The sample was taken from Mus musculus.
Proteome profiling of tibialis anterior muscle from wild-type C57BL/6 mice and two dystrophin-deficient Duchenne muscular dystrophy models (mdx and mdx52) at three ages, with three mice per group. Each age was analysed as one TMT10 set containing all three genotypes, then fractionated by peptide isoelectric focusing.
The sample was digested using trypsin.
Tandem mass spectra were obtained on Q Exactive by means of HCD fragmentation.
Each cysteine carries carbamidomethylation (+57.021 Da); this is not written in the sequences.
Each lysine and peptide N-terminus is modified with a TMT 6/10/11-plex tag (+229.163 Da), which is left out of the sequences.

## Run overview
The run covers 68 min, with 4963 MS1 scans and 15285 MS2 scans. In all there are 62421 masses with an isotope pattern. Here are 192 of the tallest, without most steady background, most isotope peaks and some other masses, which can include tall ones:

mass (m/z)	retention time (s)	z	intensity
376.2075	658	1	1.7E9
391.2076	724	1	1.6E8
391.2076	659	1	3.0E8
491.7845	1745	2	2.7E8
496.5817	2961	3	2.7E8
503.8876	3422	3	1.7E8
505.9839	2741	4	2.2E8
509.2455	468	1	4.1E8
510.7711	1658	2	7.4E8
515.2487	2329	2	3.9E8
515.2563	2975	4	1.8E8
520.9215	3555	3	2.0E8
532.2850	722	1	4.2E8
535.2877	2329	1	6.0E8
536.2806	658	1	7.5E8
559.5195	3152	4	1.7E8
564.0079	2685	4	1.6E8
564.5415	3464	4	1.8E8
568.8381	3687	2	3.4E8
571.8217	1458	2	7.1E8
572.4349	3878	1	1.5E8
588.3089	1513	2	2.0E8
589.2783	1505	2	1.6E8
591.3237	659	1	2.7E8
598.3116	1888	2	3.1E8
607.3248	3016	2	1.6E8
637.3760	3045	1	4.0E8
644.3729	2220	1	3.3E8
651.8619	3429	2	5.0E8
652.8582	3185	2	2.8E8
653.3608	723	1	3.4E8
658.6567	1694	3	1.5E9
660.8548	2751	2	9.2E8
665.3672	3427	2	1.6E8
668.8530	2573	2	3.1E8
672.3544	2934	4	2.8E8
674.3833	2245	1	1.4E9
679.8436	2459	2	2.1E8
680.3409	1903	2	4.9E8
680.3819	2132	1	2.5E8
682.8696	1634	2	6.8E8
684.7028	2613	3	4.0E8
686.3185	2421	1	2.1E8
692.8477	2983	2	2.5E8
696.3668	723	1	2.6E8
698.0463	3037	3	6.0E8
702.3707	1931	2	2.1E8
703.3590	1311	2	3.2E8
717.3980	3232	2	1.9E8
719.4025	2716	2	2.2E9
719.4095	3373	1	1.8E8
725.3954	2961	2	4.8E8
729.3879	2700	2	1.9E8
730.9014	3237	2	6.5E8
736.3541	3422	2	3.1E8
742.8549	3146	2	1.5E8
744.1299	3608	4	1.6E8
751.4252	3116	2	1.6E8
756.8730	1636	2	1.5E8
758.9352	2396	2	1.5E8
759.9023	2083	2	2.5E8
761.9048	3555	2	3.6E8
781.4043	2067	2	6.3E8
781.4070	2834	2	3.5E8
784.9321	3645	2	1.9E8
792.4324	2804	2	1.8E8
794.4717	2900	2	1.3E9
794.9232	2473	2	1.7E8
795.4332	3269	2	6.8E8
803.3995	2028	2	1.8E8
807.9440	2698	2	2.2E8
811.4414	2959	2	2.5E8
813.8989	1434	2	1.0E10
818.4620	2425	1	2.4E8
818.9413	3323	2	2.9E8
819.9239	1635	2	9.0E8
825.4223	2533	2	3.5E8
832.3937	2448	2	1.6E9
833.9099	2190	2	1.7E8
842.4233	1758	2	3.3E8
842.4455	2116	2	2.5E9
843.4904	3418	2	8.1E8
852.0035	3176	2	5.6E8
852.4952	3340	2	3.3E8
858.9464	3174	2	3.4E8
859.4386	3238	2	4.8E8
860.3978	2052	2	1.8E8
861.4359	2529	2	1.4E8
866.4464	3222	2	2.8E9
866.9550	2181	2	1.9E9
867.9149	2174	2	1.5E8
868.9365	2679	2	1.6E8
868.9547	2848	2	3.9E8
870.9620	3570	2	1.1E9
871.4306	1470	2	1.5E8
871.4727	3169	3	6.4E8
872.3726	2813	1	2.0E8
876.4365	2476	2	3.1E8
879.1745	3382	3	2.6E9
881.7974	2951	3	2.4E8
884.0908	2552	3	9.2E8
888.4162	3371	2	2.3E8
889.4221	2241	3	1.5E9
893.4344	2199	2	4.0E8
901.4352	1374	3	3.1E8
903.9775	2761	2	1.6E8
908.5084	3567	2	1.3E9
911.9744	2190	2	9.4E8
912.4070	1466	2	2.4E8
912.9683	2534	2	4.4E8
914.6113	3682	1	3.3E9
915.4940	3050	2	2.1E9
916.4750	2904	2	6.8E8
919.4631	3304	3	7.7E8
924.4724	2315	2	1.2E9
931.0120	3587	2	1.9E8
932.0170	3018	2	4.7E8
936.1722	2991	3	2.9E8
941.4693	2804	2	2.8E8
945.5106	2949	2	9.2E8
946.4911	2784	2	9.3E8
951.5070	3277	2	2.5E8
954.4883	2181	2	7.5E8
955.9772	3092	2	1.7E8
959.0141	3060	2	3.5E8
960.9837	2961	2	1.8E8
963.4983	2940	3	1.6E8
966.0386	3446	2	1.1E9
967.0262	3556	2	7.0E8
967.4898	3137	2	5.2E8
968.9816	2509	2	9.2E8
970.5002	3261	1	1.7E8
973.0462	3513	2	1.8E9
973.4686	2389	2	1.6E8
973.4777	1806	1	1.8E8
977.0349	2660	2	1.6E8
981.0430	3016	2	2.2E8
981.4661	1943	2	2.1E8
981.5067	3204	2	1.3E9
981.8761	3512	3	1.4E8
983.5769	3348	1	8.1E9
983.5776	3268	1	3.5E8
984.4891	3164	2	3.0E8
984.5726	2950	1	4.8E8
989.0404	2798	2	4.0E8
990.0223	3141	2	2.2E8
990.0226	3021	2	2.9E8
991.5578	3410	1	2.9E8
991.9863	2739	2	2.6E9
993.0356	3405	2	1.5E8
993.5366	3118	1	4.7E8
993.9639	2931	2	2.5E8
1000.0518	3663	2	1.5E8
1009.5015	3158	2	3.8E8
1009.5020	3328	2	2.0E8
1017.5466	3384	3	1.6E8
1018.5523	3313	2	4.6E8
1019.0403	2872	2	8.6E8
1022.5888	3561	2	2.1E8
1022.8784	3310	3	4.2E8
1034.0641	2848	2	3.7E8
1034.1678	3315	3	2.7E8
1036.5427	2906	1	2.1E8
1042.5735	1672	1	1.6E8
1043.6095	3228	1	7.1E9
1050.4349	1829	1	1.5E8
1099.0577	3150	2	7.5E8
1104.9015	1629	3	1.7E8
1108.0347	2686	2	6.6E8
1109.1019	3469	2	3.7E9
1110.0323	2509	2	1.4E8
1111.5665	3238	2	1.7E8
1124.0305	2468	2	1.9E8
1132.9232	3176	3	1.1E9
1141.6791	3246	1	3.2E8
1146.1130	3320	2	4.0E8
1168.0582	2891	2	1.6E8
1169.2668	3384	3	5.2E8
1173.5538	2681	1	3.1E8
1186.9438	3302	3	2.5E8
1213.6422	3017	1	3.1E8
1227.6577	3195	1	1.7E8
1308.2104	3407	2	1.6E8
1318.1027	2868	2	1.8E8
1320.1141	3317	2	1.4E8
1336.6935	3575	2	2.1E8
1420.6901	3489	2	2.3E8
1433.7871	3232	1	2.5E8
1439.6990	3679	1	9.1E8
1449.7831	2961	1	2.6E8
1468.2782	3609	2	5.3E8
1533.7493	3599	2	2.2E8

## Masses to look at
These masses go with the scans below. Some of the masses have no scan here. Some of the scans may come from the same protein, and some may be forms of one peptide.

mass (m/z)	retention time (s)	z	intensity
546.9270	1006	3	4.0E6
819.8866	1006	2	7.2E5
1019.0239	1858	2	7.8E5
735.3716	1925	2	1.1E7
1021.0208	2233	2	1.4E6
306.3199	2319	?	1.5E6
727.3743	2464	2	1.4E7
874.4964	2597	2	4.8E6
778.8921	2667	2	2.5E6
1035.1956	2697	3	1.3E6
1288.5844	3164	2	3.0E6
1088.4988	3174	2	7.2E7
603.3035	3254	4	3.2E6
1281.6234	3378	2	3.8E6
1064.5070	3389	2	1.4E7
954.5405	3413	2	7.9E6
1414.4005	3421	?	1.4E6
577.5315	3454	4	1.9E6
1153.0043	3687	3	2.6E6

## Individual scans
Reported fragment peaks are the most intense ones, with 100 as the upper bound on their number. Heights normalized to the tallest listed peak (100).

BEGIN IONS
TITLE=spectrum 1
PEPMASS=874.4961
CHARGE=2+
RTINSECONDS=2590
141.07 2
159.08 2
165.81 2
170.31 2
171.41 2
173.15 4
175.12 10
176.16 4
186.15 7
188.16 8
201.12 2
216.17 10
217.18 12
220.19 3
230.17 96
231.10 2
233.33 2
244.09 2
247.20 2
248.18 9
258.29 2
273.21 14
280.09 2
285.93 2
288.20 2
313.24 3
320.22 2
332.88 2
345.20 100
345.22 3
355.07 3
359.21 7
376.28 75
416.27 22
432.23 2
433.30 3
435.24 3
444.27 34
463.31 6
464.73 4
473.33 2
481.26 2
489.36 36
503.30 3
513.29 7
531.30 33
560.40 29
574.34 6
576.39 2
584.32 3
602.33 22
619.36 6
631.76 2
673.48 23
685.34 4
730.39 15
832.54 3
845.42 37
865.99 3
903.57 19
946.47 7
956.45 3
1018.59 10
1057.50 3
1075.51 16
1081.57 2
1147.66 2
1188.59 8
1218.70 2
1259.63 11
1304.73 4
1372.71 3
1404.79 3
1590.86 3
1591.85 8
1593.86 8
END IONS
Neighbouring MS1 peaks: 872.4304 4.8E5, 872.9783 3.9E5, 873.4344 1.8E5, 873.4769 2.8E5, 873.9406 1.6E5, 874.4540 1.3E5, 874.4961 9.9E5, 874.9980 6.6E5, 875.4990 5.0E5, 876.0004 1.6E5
Proposed peptide: DVSAQDTELALK (0.99)
Matched peaks:
141.07 int SA-H2O
159.08 int SA
230.17 cleaved tag
231.10 int TE
244.09 int QD
345.20 b1
376.28 y1
416.27 a2
444.27 b2
489.36 y2
503.30 a3
513.29 b3-H2O
531.30 b3
560.40 y3
574.34 a4
584.32 b4-H2O
602.33 b4
673.48 y4
730.39 b5
845.42 b6
865.99 precursor-NH3++
903.57 y6
946.47 b7
1018.59 y7
1057.50 b8-H2O
1075.51 b8
1188.59 b9
1259.63 b10
1304.73 y10
1372.71 b11

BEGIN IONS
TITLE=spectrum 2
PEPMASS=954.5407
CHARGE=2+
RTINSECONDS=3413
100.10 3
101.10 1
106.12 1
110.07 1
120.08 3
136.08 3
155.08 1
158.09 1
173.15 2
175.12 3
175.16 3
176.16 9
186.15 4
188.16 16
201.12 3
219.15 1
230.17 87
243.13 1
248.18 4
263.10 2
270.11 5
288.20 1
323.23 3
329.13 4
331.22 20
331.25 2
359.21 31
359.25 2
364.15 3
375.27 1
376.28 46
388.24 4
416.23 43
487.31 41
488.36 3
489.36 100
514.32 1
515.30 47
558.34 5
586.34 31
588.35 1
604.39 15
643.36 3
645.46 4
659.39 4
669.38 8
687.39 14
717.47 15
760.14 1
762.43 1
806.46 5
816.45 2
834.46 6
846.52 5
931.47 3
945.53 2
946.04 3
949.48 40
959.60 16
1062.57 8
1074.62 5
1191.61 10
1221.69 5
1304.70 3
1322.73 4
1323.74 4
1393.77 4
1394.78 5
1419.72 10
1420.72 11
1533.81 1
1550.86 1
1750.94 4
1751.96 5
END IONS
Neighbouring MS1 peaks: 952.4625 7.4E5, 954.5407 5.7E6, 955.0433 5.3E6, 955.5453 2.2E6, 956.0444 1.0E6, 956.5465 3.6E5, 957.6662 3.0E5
Proposed peptide: EGVATFDLELDLK (0.99)
Matched peaks:
120.08 immonium F
230.17 cleaved tag
243.13 int LE
263.10 int FD
331.22 a1
359.21 b1
359.25 y1-NH3
364.15 int TFD
376.28 y1
388.24 a2
416.23 b2
487.31 a3
489.36 y2
515.30 b3
558.34 a4
586.34 b4
604.39 y3
659.39 a5
669.38 b5-H2O
687.39 b5
717.47 y4
806.46 a6
816.45 b6-H2O
834.46 b6
846.52 y5
931.47 b7-H2O
945.53 precursor-H2O++
946.04 precursor-H2O++ isotope
949.48 b7
959.60 y6
1062.57 b8
1074.62 y7
1191.61 b9
1221.69 y8
1304.70 b10
1322.73 y9
1323.74 y9 isotope
1393.77 y10
1394.78 y10 isotope
1419.72 b11
1420.72 b11 isotope

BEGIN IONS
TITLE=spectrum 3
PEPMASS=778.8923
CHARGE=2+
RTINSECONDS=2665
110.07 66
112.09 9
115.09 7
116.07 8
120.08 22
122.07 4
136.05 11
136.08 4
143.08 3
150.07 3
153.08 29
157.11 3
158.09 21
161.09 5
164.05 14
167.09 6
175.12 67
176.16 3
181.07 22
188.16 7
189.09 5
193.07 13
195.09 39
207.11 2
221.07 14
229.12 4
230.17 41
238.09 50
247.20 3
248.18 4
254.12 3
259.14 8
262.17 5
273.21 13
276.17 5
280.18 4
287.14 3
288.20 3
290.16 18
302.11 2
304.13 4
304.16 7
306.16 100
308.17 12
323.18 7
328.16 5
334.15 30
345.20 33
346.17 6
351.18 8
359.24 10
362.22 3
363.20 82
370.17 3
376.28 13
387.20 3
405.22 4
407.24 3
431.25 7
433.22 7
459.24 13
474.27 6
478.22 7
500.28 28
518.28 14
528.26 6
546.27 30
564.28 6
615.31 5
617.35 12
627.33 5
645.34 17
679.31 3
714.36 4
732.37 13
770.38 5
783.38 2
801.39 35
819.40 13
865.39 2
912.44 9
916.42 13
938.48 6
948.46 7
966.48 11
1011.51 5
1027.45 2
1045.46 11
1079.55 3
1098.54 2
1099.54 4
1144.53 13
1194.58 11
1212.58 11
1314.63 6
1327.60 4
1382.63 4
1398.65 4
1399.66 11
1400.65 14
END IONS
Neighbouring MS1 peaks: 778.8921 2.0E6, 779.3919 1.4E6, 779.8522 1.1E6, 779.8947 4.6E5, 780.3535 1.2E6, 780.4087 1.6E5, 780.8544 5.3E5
Proposed peptide: DNSVSSFLDSTR (0.99)
Matched peaks:
112.09 immonium R-NH3
120.08 immonium F
157.11 y1-H2O
158.09 y1-NH3
175.12 y1
230.17 cleaved tag
259.14 y2-NH3
276.17 y2
345.20 b1
346.17 y3-NH3
363.20 y3
431.25 a2
459.24 b2
478.22 y4
518.28 a3
528.26 b3-H2O
546.27 b3
617.35 a4
627.33 b4-H2O
645.34 b4
714.36 b5-H2O
732.37 b5
770.38 precursor-NH3++
801.39 b6-H2O
819.40 b6
912.44 y8
938.48 a7
948.46 b7-H2O
966.48 b7
1011.51 y9
1079.55 b8
1098.54 y10
1194.58 b9
1212.58 y11

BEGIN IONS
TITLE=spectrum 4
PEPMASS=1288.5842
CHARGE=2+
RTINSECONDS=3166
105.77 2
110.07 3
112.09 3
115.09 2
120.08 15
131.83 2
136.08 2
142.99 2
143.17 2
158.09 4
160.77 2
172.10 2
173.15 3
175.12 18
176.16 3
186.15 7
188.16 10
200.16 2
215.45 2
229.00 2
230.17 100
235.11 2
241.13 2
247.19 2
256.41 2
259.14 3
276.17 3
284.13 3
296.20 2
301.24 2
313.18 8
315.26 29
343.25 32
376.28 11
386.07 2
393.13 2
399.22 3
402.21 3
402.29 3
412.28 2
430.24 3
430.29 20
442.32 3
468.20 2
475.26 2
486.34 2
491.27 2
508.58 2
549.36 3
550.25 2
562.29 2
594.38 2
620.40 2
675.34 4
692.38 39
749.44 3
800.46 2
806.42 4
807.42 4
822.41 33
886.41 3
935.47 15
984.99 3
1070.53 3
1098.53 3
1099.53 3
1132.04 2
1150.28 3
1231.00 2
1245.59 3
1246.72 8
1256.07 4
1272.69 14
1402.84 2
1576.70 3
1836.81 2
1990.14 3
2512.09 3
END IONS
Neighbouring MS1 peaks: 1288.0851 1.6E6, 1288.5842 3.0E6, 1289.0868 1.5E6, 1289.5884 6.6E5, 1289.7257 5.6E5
Proposed peptide: ISFDNEYFNQSDFSSAAM(+15.99)TR with an M+1 precursor (0.98)
Matched peaks:
112.09 immonium R-NH3
120.08 immonium F
136.08 immonium Y
158.09 y1-NH3
175.12 y1
230.17 cleaved tag
259.14 y2-NH3
276.17 y2
315.26 a1
343.25 b1
402.29 a2
412.28 b2-H2O
430.24 y4-CH4SO
430.29 b2
549.36 a3
675.34 y7-CH4SO
692.38 b4
806.42 b5
822.41 y8-CH4SO
886.41 y8
935.47 b6
1070.53 a7
1098.53 b7
1099.53 b7 isotope
1245.59 b8
1576.70 y14-CH4SO

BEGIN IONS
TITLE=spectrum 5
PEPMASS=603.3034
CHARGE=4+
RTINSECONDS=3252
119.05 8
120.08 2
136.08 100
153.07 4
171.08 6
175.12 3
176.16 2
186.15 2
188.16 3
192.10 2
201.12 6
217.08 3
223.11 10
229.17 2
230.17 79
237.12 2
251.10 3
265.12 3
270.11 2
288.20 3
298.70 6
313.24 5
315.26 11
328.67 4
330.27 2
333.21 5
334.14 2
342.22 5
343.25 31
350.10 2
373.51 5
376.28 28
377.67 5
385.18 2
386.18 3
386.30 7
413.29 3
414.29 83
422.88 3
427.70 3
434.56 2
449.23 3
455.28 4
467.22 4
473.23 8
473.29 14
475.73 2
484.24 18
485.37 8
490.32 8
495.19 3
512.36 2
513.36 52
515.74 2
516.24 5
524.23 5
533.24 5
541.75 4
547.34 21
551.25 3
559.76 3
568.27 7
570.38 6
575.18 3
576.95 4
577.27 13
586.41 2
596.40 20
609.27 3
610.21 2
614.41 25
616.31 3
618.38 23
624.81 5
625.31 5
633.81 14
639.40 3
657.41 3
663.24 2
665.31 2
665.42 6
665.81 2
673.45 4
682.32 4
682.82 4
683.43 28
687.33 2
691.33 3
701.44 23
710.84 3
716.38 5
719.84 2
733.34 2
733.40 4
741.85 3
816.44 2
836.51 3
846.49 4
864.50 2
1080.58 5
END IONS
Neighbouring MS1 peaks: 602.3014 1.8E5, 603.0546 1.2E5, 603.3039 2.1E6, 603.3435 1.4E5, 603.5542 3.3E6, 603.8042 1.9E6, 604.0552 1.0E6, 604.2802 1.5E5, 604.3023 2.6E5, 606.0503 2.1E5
Proposed peptide: LAVTSYTDIADLM(+15.99)DAGNK with a calcium ion in place of two protons (+37.947 Da); the site is not settled (0.90)
Matched peaks:
136.08 immonium Y
201.12 int VT
217.08 int TD
223.11 int SY-CO
230.17 cleaved tag
237.12 int YT-CO
251.10 int SY
265.12 int YT
315.26 a1
343.25 b1
376.28 y1
377.67 y5-NH3++
386.18 y5++
386.30 a2
414.29 b2
473.29 y2-NH3
484.24 y7-CH4SO++
485.37 a3
490.32 y2
513.36 b3
516.24 y7++
547.34 y3
577.27 y9-CH4SO++
586.41 a4
596.40 b4-H2O
609.27 y9++
614.41 b4
618.38 y4
633.81 y10-CH4SO++
665.81 y10++
673.45 a5
683.43 b5-H2O
701.44 b5
836.51 a6
846.49 b6-H2O
864.50 b6
1080.58 b8

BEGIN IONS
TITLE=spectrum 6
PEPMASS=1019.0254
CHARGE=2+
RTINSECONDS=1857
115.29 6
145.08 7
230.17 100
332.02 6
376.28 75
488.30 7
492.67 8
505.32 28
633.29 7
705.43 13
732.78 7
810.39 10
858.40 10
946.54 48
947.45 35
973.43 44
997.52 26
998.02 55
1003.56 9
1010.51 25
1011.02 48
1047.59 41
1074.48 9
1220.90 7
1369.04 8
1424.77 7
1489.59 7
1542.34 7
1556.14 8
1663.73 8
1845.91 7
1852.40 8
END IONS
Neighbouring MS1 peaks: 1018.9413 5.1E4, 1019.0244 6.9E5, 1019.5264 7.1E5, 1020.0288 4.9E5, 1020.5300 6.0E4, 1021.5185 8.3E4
Proposed peptide: unknown

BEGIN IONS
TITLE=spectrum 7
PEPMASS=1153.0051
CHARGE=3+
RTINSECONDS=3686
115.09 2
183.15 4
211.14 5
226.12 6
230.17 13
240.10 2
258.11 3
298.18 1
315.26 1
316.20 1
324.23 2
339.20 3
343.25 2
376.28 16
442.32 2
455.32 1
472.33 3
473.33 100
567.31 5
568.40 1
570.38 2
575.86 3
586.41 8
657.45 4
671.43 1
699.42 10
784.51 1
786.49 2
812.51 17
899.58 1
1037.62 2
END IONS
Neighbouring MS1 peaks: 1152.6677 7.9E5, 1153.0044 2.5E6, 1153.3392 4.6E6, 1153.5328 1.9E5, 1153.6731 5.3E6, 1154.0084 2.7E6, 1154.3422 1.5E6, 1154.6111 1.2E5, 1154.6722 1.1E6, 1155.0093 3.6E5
Proposed peptide: IVQEIPQLLDAAASPLIAEQEVLEALPK (0.90)
Matched peaks:
183.15 int IP-CO
211.14 int IP
226.12 int PQ
230.17 cleaved tag
240.10 int QE-H2O
258.11 int QE
298.18 int SPL
315.26 a1
324.23 int PLI
339.20 int IPQ
343.25 b1
376.28 y1
442.32 b2
455.32 y2-H2O
473.33 y2
567.31 int PQLLD
568.40 y3-H2O
570.38 b3
586.41 y3
657.45 y4
671.43 a4
699.42 b4
784.51 a5
786.49 y5
812.51 b5
899.58 y6
1037.62 b7

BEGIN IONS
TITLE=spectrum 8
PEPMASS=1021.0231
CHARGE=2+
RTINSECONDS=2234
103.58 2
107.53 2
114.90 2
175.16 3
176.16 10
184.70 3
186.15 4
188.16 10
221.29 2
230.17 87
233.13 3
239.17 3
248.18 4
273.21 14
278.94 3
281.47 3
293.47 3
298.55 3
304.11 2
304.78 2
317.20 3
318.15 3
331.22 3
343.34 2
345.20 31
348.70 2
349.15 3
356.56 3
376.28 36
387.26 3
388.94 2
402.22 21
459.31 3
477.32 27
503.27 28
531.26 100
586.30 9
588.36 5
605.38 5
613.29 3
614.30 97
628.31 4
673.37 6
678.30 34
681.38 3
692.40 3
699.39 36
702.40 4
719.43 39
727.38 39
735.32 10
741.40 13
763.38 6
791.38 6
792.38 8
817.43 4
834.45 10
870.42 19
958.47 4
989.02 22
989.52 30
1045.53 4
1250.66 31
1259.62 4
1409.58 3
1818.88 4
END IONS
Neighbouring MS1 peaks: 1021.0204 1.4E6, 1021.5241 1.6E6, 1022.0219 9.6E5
Proposed peptide: DGEM(+15.99)IPYGVDNQTK (0.99)
Matched peaks:
230.17 cleaved tag
317.20 a1
318.15 int PYG
345.20 b1
376.28 y1
402.22 b2
459.31 y2-H2O
477.32 y2
503.27 a3
531.26 b3
588.36 y3-NH3
605.38 y3
614.30 b4-CH4SO
673.37 y10-H2O++
678.30 b4
702.40 y4-NH3
719.43 y4
727.38 b5-CH4SO
763.38 a5
791.38 b5
817.43 y5-NH3
834.45 y5
870.42 b6-H2O
989.02 precursor-CH4SO++
989.52 precursor-CH4SO++ isotope
1250.66 y9

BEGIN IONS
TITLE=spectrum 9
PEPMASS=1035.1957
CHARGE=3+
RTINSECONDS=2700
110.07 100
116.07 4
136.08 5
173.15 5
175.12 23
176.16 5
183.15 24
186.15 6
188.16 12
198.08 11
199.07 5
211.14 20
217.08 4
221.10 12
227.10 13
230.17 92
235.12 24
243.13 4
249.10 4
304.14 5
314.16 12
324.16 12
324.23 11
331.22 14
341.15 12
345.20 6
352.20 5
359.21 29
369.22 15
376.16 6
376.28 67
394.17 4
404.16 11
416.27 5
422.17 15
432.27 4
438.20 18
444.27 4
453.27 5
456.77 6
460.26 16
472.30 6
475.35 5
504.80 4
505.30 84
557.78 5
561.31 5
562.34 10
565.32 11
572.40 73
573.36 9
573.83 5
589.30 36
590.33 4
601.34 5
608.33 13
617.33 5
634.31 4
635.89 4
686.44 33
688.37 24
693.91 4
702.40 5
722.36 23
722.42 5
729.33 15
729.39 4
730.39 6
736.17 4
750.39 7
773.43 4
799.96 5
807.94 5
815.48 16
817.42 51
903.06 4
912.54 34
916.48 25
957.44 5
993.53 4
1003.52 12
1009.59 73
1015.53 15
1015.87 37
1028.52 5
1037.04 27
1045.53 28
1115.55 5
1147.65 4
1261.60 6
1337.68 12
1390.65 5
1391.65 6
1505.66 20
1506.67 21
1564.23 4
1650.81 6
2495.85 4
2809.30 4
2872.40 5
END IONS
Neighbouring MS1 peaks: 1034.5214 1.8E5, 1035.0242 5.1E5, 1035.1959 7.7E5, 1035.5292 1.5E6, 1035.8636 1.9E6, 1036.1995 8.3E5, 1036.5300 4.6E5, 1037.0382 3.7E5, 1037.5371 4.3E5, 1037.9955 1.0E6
Proposed peptide: TEEVEVESEEDPILEHPPENPVK (0.99)
Matched peaks:
110.07 immonium H
183.15 int PI-CO
199.07 int ES-H2O
211.14 int PI
217.08 int ES
227.10 int PE
230.17 cleaved tag
235.12 int HP
243.13 int LE
324.16 int PPE
324.23 int PIL
331.22 b1
341.15 int PEN
376.28 y1
432.27 a2
438.20 int PPEN
453.27 int PILE
456.77 y6++
460.26 b2
475.35 y2
505.30 y7++
561.31 a3
572.40 y3
573.83 y8++
589.30 b3
590.33 int PILEH
686.44 y4
688.37 b4
799.96 y12++
815.48 y5
817.42 b5
912.54 y6
916.48 b6
1009.59 y7
1045.53 b7
1261.60 b9
1390.65 b10
1391.65 b10 isotope
1505.66 b11
1506.67 b11 isotope

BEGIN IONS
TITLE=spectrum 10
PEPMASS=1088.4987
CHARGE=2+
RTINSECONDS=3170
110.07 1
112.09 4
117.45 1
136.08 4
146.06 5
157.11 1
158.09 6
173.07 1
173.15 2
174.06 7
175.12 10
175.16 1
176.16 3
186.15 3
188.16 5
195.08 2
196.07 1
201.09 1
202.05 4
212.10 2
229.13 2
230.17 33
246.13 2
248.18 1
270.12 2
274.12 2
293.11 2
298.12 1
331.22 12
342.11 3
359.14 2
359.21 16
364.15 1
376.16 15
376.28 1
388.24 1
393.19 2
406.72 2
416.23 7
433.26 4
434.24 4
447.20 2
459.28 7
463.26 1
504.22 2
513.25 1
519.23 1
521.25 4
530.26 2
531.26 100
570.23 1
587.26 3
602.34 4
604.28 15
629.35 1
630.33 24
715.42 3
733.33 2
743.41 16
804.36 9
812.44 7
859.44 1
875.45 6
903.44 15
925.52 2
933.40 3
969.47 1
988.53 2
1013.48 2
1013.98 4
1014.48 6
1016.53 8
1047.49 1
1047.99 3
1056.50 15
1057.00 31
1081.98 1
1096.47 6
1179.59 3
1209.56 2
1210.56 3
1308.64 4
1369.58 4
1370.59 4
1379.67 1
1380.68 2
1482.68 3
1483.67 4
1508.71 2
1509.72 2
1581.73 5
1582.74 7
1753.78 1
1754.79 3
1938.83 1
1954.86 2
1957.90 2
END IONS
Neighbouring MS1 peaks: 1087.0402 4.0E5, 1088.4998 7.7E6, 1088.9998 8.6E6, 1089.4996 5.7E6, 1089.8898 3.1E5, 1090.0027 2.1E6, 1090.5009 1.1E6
Proposed peptide: EGDVLCIYEAEM(+15.99)QW(+31.99)R (0.90)
Matched peaks:
112.09 immonium R-NH3
136.08 immonium Y
157.11 y1-H2O
158.09 y1-NH3
175.12 y1
201.09 int EA
230.17 cleaved tag
246.13 int LC-CO
274.12 int LC
293.11 int YE
331.22 a1
359.21 b1
364.15 int YEA
376.16 y2-NH3
388.24 a2
393.19 y2
416.23 b2
504.22 y3-NH3
513.25 b3-H2O
521.25 y3
531.26 b3
602.34 a4
604.28 y4-CH4SO
630.33 b4
715.42 a5
733.33 y5-CH4SO
743.41 b5
804.36 y6-CH4SO
875.45 a6
903.44 b6
933.40 y7-CH4SO
988.53 a7
1016.53 b7
1056.50 precursor-CH4SO++
1057.00 precursor-CH4SO++ isotope
1096.47 y8-CH4SO
1179.59 b8
1209.56 y9-CH4SO
1210.56 y9-CH4SO isotope
1308.64 b9
1369.58 y10-CH4SO
1370.59 y10-CH4SO isotope
1379.67 b10
1380.68 b10 isotope
1482.68 y11-CH4SO
1508.71 b11
1509.72 b11 isotope
1581.73 y12-CH4SO
1582.74 y12-CH4SO isotope
1753.78 y14-CH4SO

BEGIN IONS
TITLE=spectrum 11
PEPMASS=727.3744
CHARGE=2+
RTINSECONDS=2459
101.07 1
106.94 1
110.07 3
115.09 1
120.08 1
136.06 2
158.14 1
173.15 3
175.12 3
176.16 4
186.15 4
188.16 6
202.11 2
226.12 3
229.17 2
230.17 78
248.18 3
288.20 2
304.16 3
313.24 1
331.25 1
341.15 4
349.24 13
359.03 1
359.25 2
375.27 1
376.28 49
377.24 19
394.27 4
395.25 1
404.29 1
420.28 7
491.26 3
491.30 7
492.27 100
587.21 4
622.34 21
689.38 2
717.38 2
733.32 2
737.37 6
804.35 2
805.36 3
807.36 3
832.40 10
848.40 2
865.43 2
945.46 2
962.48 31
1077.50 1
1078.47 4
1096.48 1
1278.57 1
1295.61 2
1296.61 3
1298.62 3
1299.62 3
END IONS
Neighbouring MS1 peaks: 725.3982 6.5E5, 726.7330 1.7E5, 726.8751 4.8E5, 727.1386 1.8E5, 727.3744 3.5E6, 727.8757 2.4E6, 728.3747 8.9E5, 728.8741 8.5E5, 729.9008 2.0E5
Proposed peptide: FDPQDMDK (0.99)
Matched peaks:
101.07 immonium Q
120.08 immonium F
226.12 int PQ
230.17 cleaved tag
341.15 int DPQ
349.24 a1
359.25 y1-NH3
376.28 y1
377.24 b1
491.30 y2
492.27 b2
587.21 int PQDMD
622.34 y3
689.38 a4
717.38 b4
737.37 y4
832.40 b5
848.40 y5-NH3
865.43 y5
945.46 y6-NH3
962.48 y6
1077.50 y7
1078.47 b7

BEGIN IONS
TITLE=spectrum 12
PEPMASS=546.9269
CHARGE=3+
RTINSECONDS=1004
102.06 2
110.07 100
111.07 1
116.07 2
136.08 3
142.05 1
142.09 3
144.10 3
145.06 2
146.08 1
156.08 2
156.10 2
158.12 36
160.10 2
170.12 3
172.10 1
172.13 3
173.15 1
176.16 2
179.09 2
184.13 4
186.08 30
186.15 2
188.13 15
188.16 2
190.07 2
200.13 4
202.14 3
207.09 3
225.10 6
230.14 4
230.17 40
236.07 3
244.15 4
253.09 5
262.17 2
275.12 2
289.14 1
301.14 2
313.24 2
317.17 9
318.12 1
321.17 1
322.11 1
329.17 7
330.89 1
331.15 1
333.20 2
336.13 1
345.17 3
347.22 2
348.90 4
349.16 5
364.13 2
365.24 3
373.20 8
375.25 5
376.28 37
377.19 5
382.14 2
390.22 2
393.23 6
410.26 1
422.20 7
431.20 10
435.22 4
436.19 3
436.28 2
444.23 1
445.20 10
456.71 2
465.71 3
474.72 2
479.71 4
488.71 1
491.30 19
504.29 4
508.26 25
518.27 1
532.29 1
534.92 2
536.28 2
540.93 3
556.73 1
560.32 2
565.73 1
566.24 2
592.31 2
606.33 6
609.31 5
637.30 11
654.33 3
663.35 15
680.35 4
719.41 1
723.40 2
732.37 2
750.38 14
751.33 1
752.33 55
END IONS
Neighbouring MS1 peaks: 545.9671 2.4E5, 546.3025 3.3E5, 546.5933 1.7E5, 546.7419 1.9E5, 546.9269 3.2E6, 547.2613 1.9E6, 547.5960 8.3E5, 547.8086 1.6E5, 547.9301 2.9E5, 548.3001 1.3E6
Proposed peptide: YDEDHSGDDK (0.99)
Matched peaks:
102.06 immonium E
110.07 immonium H
136.08 immonium Y
145.06 int SG
207.09 int HS-H2O
225.10 int HS
230.17 cleaved tag
253.09 int DH
364.13 int EDH-H2O
365.24 a1
376.28 y1
382.14 int EDH
393.23 b1
435.22 y6-H2O++
436.19 b5-H2O++
444.23 y6++
445.20 b5++
479.71 b6-H2O++
488.71 b6++
491.30 y2
508.26 b2
540.93 precursor-H2O+++
565.73 b8-H2O++
566.24 b8-H2O++ isotope
606.33 y3
609.31 a3
637.30 b3
663.35 y4
732.37 y5-H2O
750.38 y5
752.33 b4

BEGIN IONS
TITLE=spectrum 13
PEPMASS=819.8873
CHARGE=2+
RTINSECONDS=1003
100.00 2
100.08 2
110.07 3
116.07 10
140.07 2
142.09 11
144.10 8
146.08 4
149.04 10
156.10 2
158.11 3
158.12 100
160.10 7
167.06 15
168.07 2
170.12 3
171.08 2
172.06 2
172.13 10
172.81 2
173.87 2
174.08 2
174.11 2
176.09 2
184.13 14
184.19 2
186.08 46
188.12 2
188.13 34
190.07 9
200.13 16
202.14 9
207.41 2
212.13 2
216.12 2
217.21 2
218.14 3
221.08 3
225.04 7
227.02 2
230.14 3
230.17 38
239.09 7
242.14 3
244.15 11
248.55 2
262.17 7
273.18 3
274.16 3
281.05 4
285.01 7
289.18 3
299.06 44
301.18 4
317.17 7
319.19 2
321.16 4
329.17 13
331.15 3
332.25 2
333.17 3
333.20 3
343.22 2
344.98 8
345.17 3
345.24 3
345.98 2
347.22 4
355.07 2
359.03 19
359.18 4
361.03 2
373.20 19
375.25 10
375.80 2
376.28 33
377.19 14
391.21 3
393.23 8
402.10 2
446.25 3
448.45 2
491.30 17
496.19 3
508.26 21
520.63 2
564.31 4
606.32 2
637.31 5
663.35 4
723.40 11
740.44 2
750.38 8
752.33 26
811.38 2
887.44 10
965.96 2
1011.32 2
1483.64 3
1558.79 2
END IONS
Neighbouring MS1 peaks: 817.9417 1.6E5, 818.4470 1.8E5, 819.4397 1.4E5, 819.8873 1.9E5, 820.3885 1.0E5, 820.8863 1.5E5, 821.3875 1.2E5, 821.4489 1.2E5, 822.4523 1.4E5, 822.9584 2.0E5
The same neutral mass as scan 12, at another charge and at about the same time. Recurring here: scan 12's b2, b3, b4, y1, y2, y3, y4 and y5.
Proposed peptide: YDEDHSGDDK (0.99)
Matched peaks:
110.07 immonium H
230.17 cleaved tag
376.28 y1
393.23 b1
491.30 y2
508.26 b2
606.32 y3
637.31 b3
663.35 y4
750.38 y5
752.33 b4
887.44 y6

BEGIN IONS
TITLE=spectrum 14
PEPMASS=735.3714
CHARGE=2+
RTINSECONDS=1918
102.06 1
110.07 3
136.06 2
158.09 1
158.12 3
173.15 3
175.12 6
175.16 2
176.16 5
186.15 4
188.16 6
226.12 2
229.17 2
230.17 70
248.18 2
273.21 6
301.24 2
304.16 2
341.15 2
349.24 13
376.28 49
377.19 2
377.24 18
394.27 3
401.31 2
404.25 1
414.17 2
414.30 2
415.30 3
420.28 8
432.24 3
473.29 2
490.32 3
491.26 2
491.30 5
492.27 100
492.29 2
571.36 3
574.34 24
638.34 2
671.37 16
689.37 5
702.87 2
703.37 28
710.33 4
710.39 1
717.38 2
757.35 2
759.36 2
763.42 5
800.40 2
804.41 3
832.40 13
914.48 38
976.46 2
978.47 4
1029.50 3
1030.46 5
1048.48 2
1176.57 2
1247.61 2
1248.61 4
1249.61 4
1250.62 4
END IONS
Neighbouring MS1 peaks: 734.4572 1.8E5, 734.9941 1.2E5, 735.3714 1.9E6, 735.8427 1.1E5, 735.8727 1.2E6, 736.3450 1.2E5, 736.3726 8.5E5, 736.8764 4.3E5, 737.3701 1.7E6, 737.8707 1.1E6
Compared with scan 11, the neutral mass is about 15.99 Da heavier. Recurring here: scan 11's b1, b2, b4, b5, y1 and y2. Moved by the same mass: scan 11's y3 to 638.34, y6 to 978.47.
Proposed peptide: FDPQDM(+15.99)DK (0.99)
Matched peaks:
230.17 cleaved tag
341.15 int DPQ
349.24 a1
376.28 y1
377.19 y4++
377.24 b1
473.29 y2-H2O
491.30 y2
492.27 b2
574.34 y3-CH4SO
638.34 y3
689.37 y4-CH4SO
703.37 precursor-CH4SO++
717.38 b4
804.41 a5
832.40 b5
914.48 y6-CH4SO
978.47 y6
1029.50 y7-CH4SO
1030.46 b7-CH4SO

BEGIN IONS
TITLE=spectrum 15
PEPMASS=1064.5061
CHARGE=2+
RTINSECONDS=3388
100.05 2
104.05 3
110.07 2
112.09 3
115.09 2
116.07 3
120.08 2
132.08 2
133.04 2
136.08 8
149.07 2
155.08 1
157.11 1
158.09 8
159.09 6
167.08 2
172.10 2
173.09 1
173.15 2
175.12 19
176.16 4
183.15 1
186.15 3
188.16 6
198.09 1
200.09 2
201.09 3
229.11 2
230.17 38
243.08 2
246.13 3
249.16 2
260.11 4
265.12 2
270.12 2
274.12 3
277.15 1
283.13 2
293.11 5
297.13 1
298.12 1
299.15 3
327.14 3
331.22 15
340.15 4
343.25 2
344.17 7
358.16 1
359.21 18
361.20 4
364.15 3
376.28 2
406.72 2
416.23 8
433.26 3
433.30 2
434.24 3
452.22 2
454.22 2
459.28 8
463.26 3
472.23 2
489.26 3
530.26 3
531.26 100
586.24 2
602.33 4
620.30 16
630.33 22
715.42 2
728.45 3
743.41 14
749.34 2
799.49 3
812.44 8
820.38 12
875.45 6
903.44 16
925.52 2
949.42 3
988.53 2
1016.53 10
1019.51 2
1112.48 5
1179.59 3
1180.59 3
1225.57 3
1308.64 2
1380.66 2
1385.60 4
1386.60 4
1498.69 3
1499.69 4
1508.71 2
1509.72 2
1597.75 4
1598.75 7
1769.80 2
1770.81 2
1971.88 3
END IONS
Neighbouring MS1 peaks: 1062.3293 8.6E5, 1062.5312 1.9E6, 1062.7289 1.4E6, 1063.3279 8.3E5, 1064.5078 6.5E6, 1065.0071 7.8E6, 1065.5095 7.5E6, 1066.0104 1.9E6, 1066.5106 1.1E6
Against scan 10, the neutral mass is about 47.99 Da lighter. The peaks in common include that scan's b4, b5, b6, b7, b8, b9, b11 and y1.
Proposed peptide: EGDVLCIYEAEMQWR (0.99)
Matched peaks:
104.05 immonium M
112.09 immonium R-NH3
133.04 immonium C(cam)
136.08 immonium Y
157.11 y1-H2O
158.09 y1-NH3
159.09 immonium W
173.09 int EA-CO
175.12 y1
201.09 int EA
230.17 cleaved tag
246.13 int LC-CO
249.16 int IY-CO
260.11 int MQ
265.12 int YE-CO
274.12 int LC
277.15 int IY
293.11 int YE
331.22 a1
344.17 y2-NH3
359.21 b1
361.20 y2
364.15 int YEA
416.23 b2
472.23 y3-NH3
489.26 y3
531.26 b3
602.33 a4
620.30 y4
630.33 b4
715.42 a5
743.41 b5
749.34 y5
820.38 y6
875.45 a6
903.44 b6
949.42 y7
988.53 a7
1016.53 b7
1112.48 y8
1179.59 b8
1180.59 b8 isotope
1225.57 y9
1308.64 b9
1385.60 y10
1386.60 y10 isotope
1498.69 y11
1499.69 y11 isotope
1508.71 b11
1509.72 b11 isotope
1597.75 y12
1598.75 y12 isotope
1769.80 y14
1770.81 y14 isotope

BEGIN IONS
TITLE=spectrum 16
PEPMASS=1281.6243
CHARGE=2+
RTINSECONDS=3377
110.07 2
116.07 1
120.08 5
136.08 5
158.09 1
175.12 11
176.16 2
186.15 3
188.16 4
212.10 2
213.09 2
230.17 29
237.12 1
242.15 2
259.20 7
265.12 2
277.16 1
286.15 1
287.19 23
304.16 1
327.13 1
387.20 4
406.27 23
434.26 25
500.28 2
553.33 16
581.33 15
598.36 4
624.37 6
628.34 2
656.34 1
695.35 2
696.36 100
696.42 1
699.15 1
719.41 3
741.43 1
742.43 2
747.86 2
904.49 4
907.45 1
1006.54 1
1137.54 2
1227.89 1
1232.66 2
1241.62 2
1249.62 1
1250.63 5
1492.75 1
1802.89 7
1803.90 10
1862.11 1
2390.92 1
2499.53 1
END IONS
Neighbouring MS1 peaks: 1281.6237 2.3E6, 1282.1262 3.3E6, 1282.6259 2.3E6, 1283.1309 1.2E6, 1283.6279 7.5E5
Proposed peptide: GFFDPNTEENLTYLQLM(+15.99)ER (0.90)
Matched peaks:
120.08 immonium F
136.08 immonium Y
158.09 y1-NH3
175.12 y1
212.10 int PN
213.09 int DP
230.17 cleaved tag
237.12 int TY-CO
242.15 int LQ
259.20 a1
265.12 int TY
277.16 int YL
286.15 y2-H2O
287.19 b1
304.16 y2
327.13 int DPN
387.20 y3-CH4SO
406.27 a2
434.26 b2
500.28 y4-CH4SO
553.33 a3
581.33 b3
628.34 y5-CH4SO
696.36 b4
741.43 y6-CH4SO
904.49 y7-CH4SO
907.45 b6
1137.54 b8
1232.66 y10-CH4SO
1249.62 precursor-CH4SO++
1802.89 y15-CH4SO
1803.90 y15-CH4SO isotope

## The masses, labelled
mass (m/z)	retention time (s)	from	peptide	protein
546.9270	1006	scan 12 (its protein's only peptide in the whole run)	YDEDHSGDDK	Ubr4 (rests on one peptide)
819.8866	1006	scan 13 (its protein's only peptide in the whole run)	YDEDHSGDDK	Ubr4 (rests on one peptide)
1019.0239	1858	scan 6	unknown	-
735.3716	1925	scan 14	FDPQDM(+15.99)DK	Unc45b
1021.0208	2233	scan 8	DGEM(+15.99)IPYGVDNQTK	Igfn1
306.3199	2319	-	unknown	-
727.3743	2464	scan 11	FDPQDMDK	Unc45b
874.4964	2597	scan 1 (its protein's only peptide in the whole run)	DVSAQDTELALK	Tha1 (rests on one peptide)
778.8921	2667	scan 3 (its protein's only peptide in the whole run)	DNSVSSFLDSTR	Pml (rests on one peptide)
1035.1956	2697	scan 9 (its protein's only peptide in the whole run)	TEEVEVESEEDPILEHPPENPVK	Impact (rests on one peptide)
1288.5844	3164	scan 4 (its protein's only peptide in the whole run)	ISFDNEYFNQSDFSSAAM(+15.99)TR with an M+1 precursor	Kif1b (rests on one peptide)
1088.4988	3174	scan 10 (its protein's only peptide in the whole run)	EGDVLCIYEAEM(+15.99)QW(+31.99)R	Ndufb10 (rests on one peptide)
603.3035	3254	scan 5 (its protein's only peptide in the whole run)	LAVTSYTDIADLM(+15.99)DAGNK and a calcium ion in place of two protons (+37.947 Da), position not fixed by the fragments	Kif1b (rests on one peptide)
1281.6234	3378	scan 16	GFFDPNTEENLTYLQLM(+15.99)ER	Plec
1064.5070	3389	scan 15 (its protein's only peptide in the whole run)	EGDVLCIYEAEMQWR	Ndufb10 (rests on one peptide)
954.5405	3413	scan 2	EGVATFDLELDLK	Igfn1
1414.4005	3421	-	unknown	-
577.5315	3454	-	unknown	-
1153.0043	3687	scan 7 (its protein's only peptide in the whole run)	IVQEIPQLLDAAASPLIAEQEVLEALPK	Nceh1 (rests on one peptide)

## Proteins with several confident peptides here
- Scans 2 and 8: 2 peptides of Immunoglobulin-like and fibronectin type III domain-containing protein 1 (Igfn1, Q3KNY0). These scans cover residues 386-398 and 409-422 of its 2849 residues.
- Scans 4 and 5: 2 peptides of Kinesin-like protein KIF1B (Kif1b, Q60575). These scans cover residues 184-201 and 1034-1053 of its 1816 residues.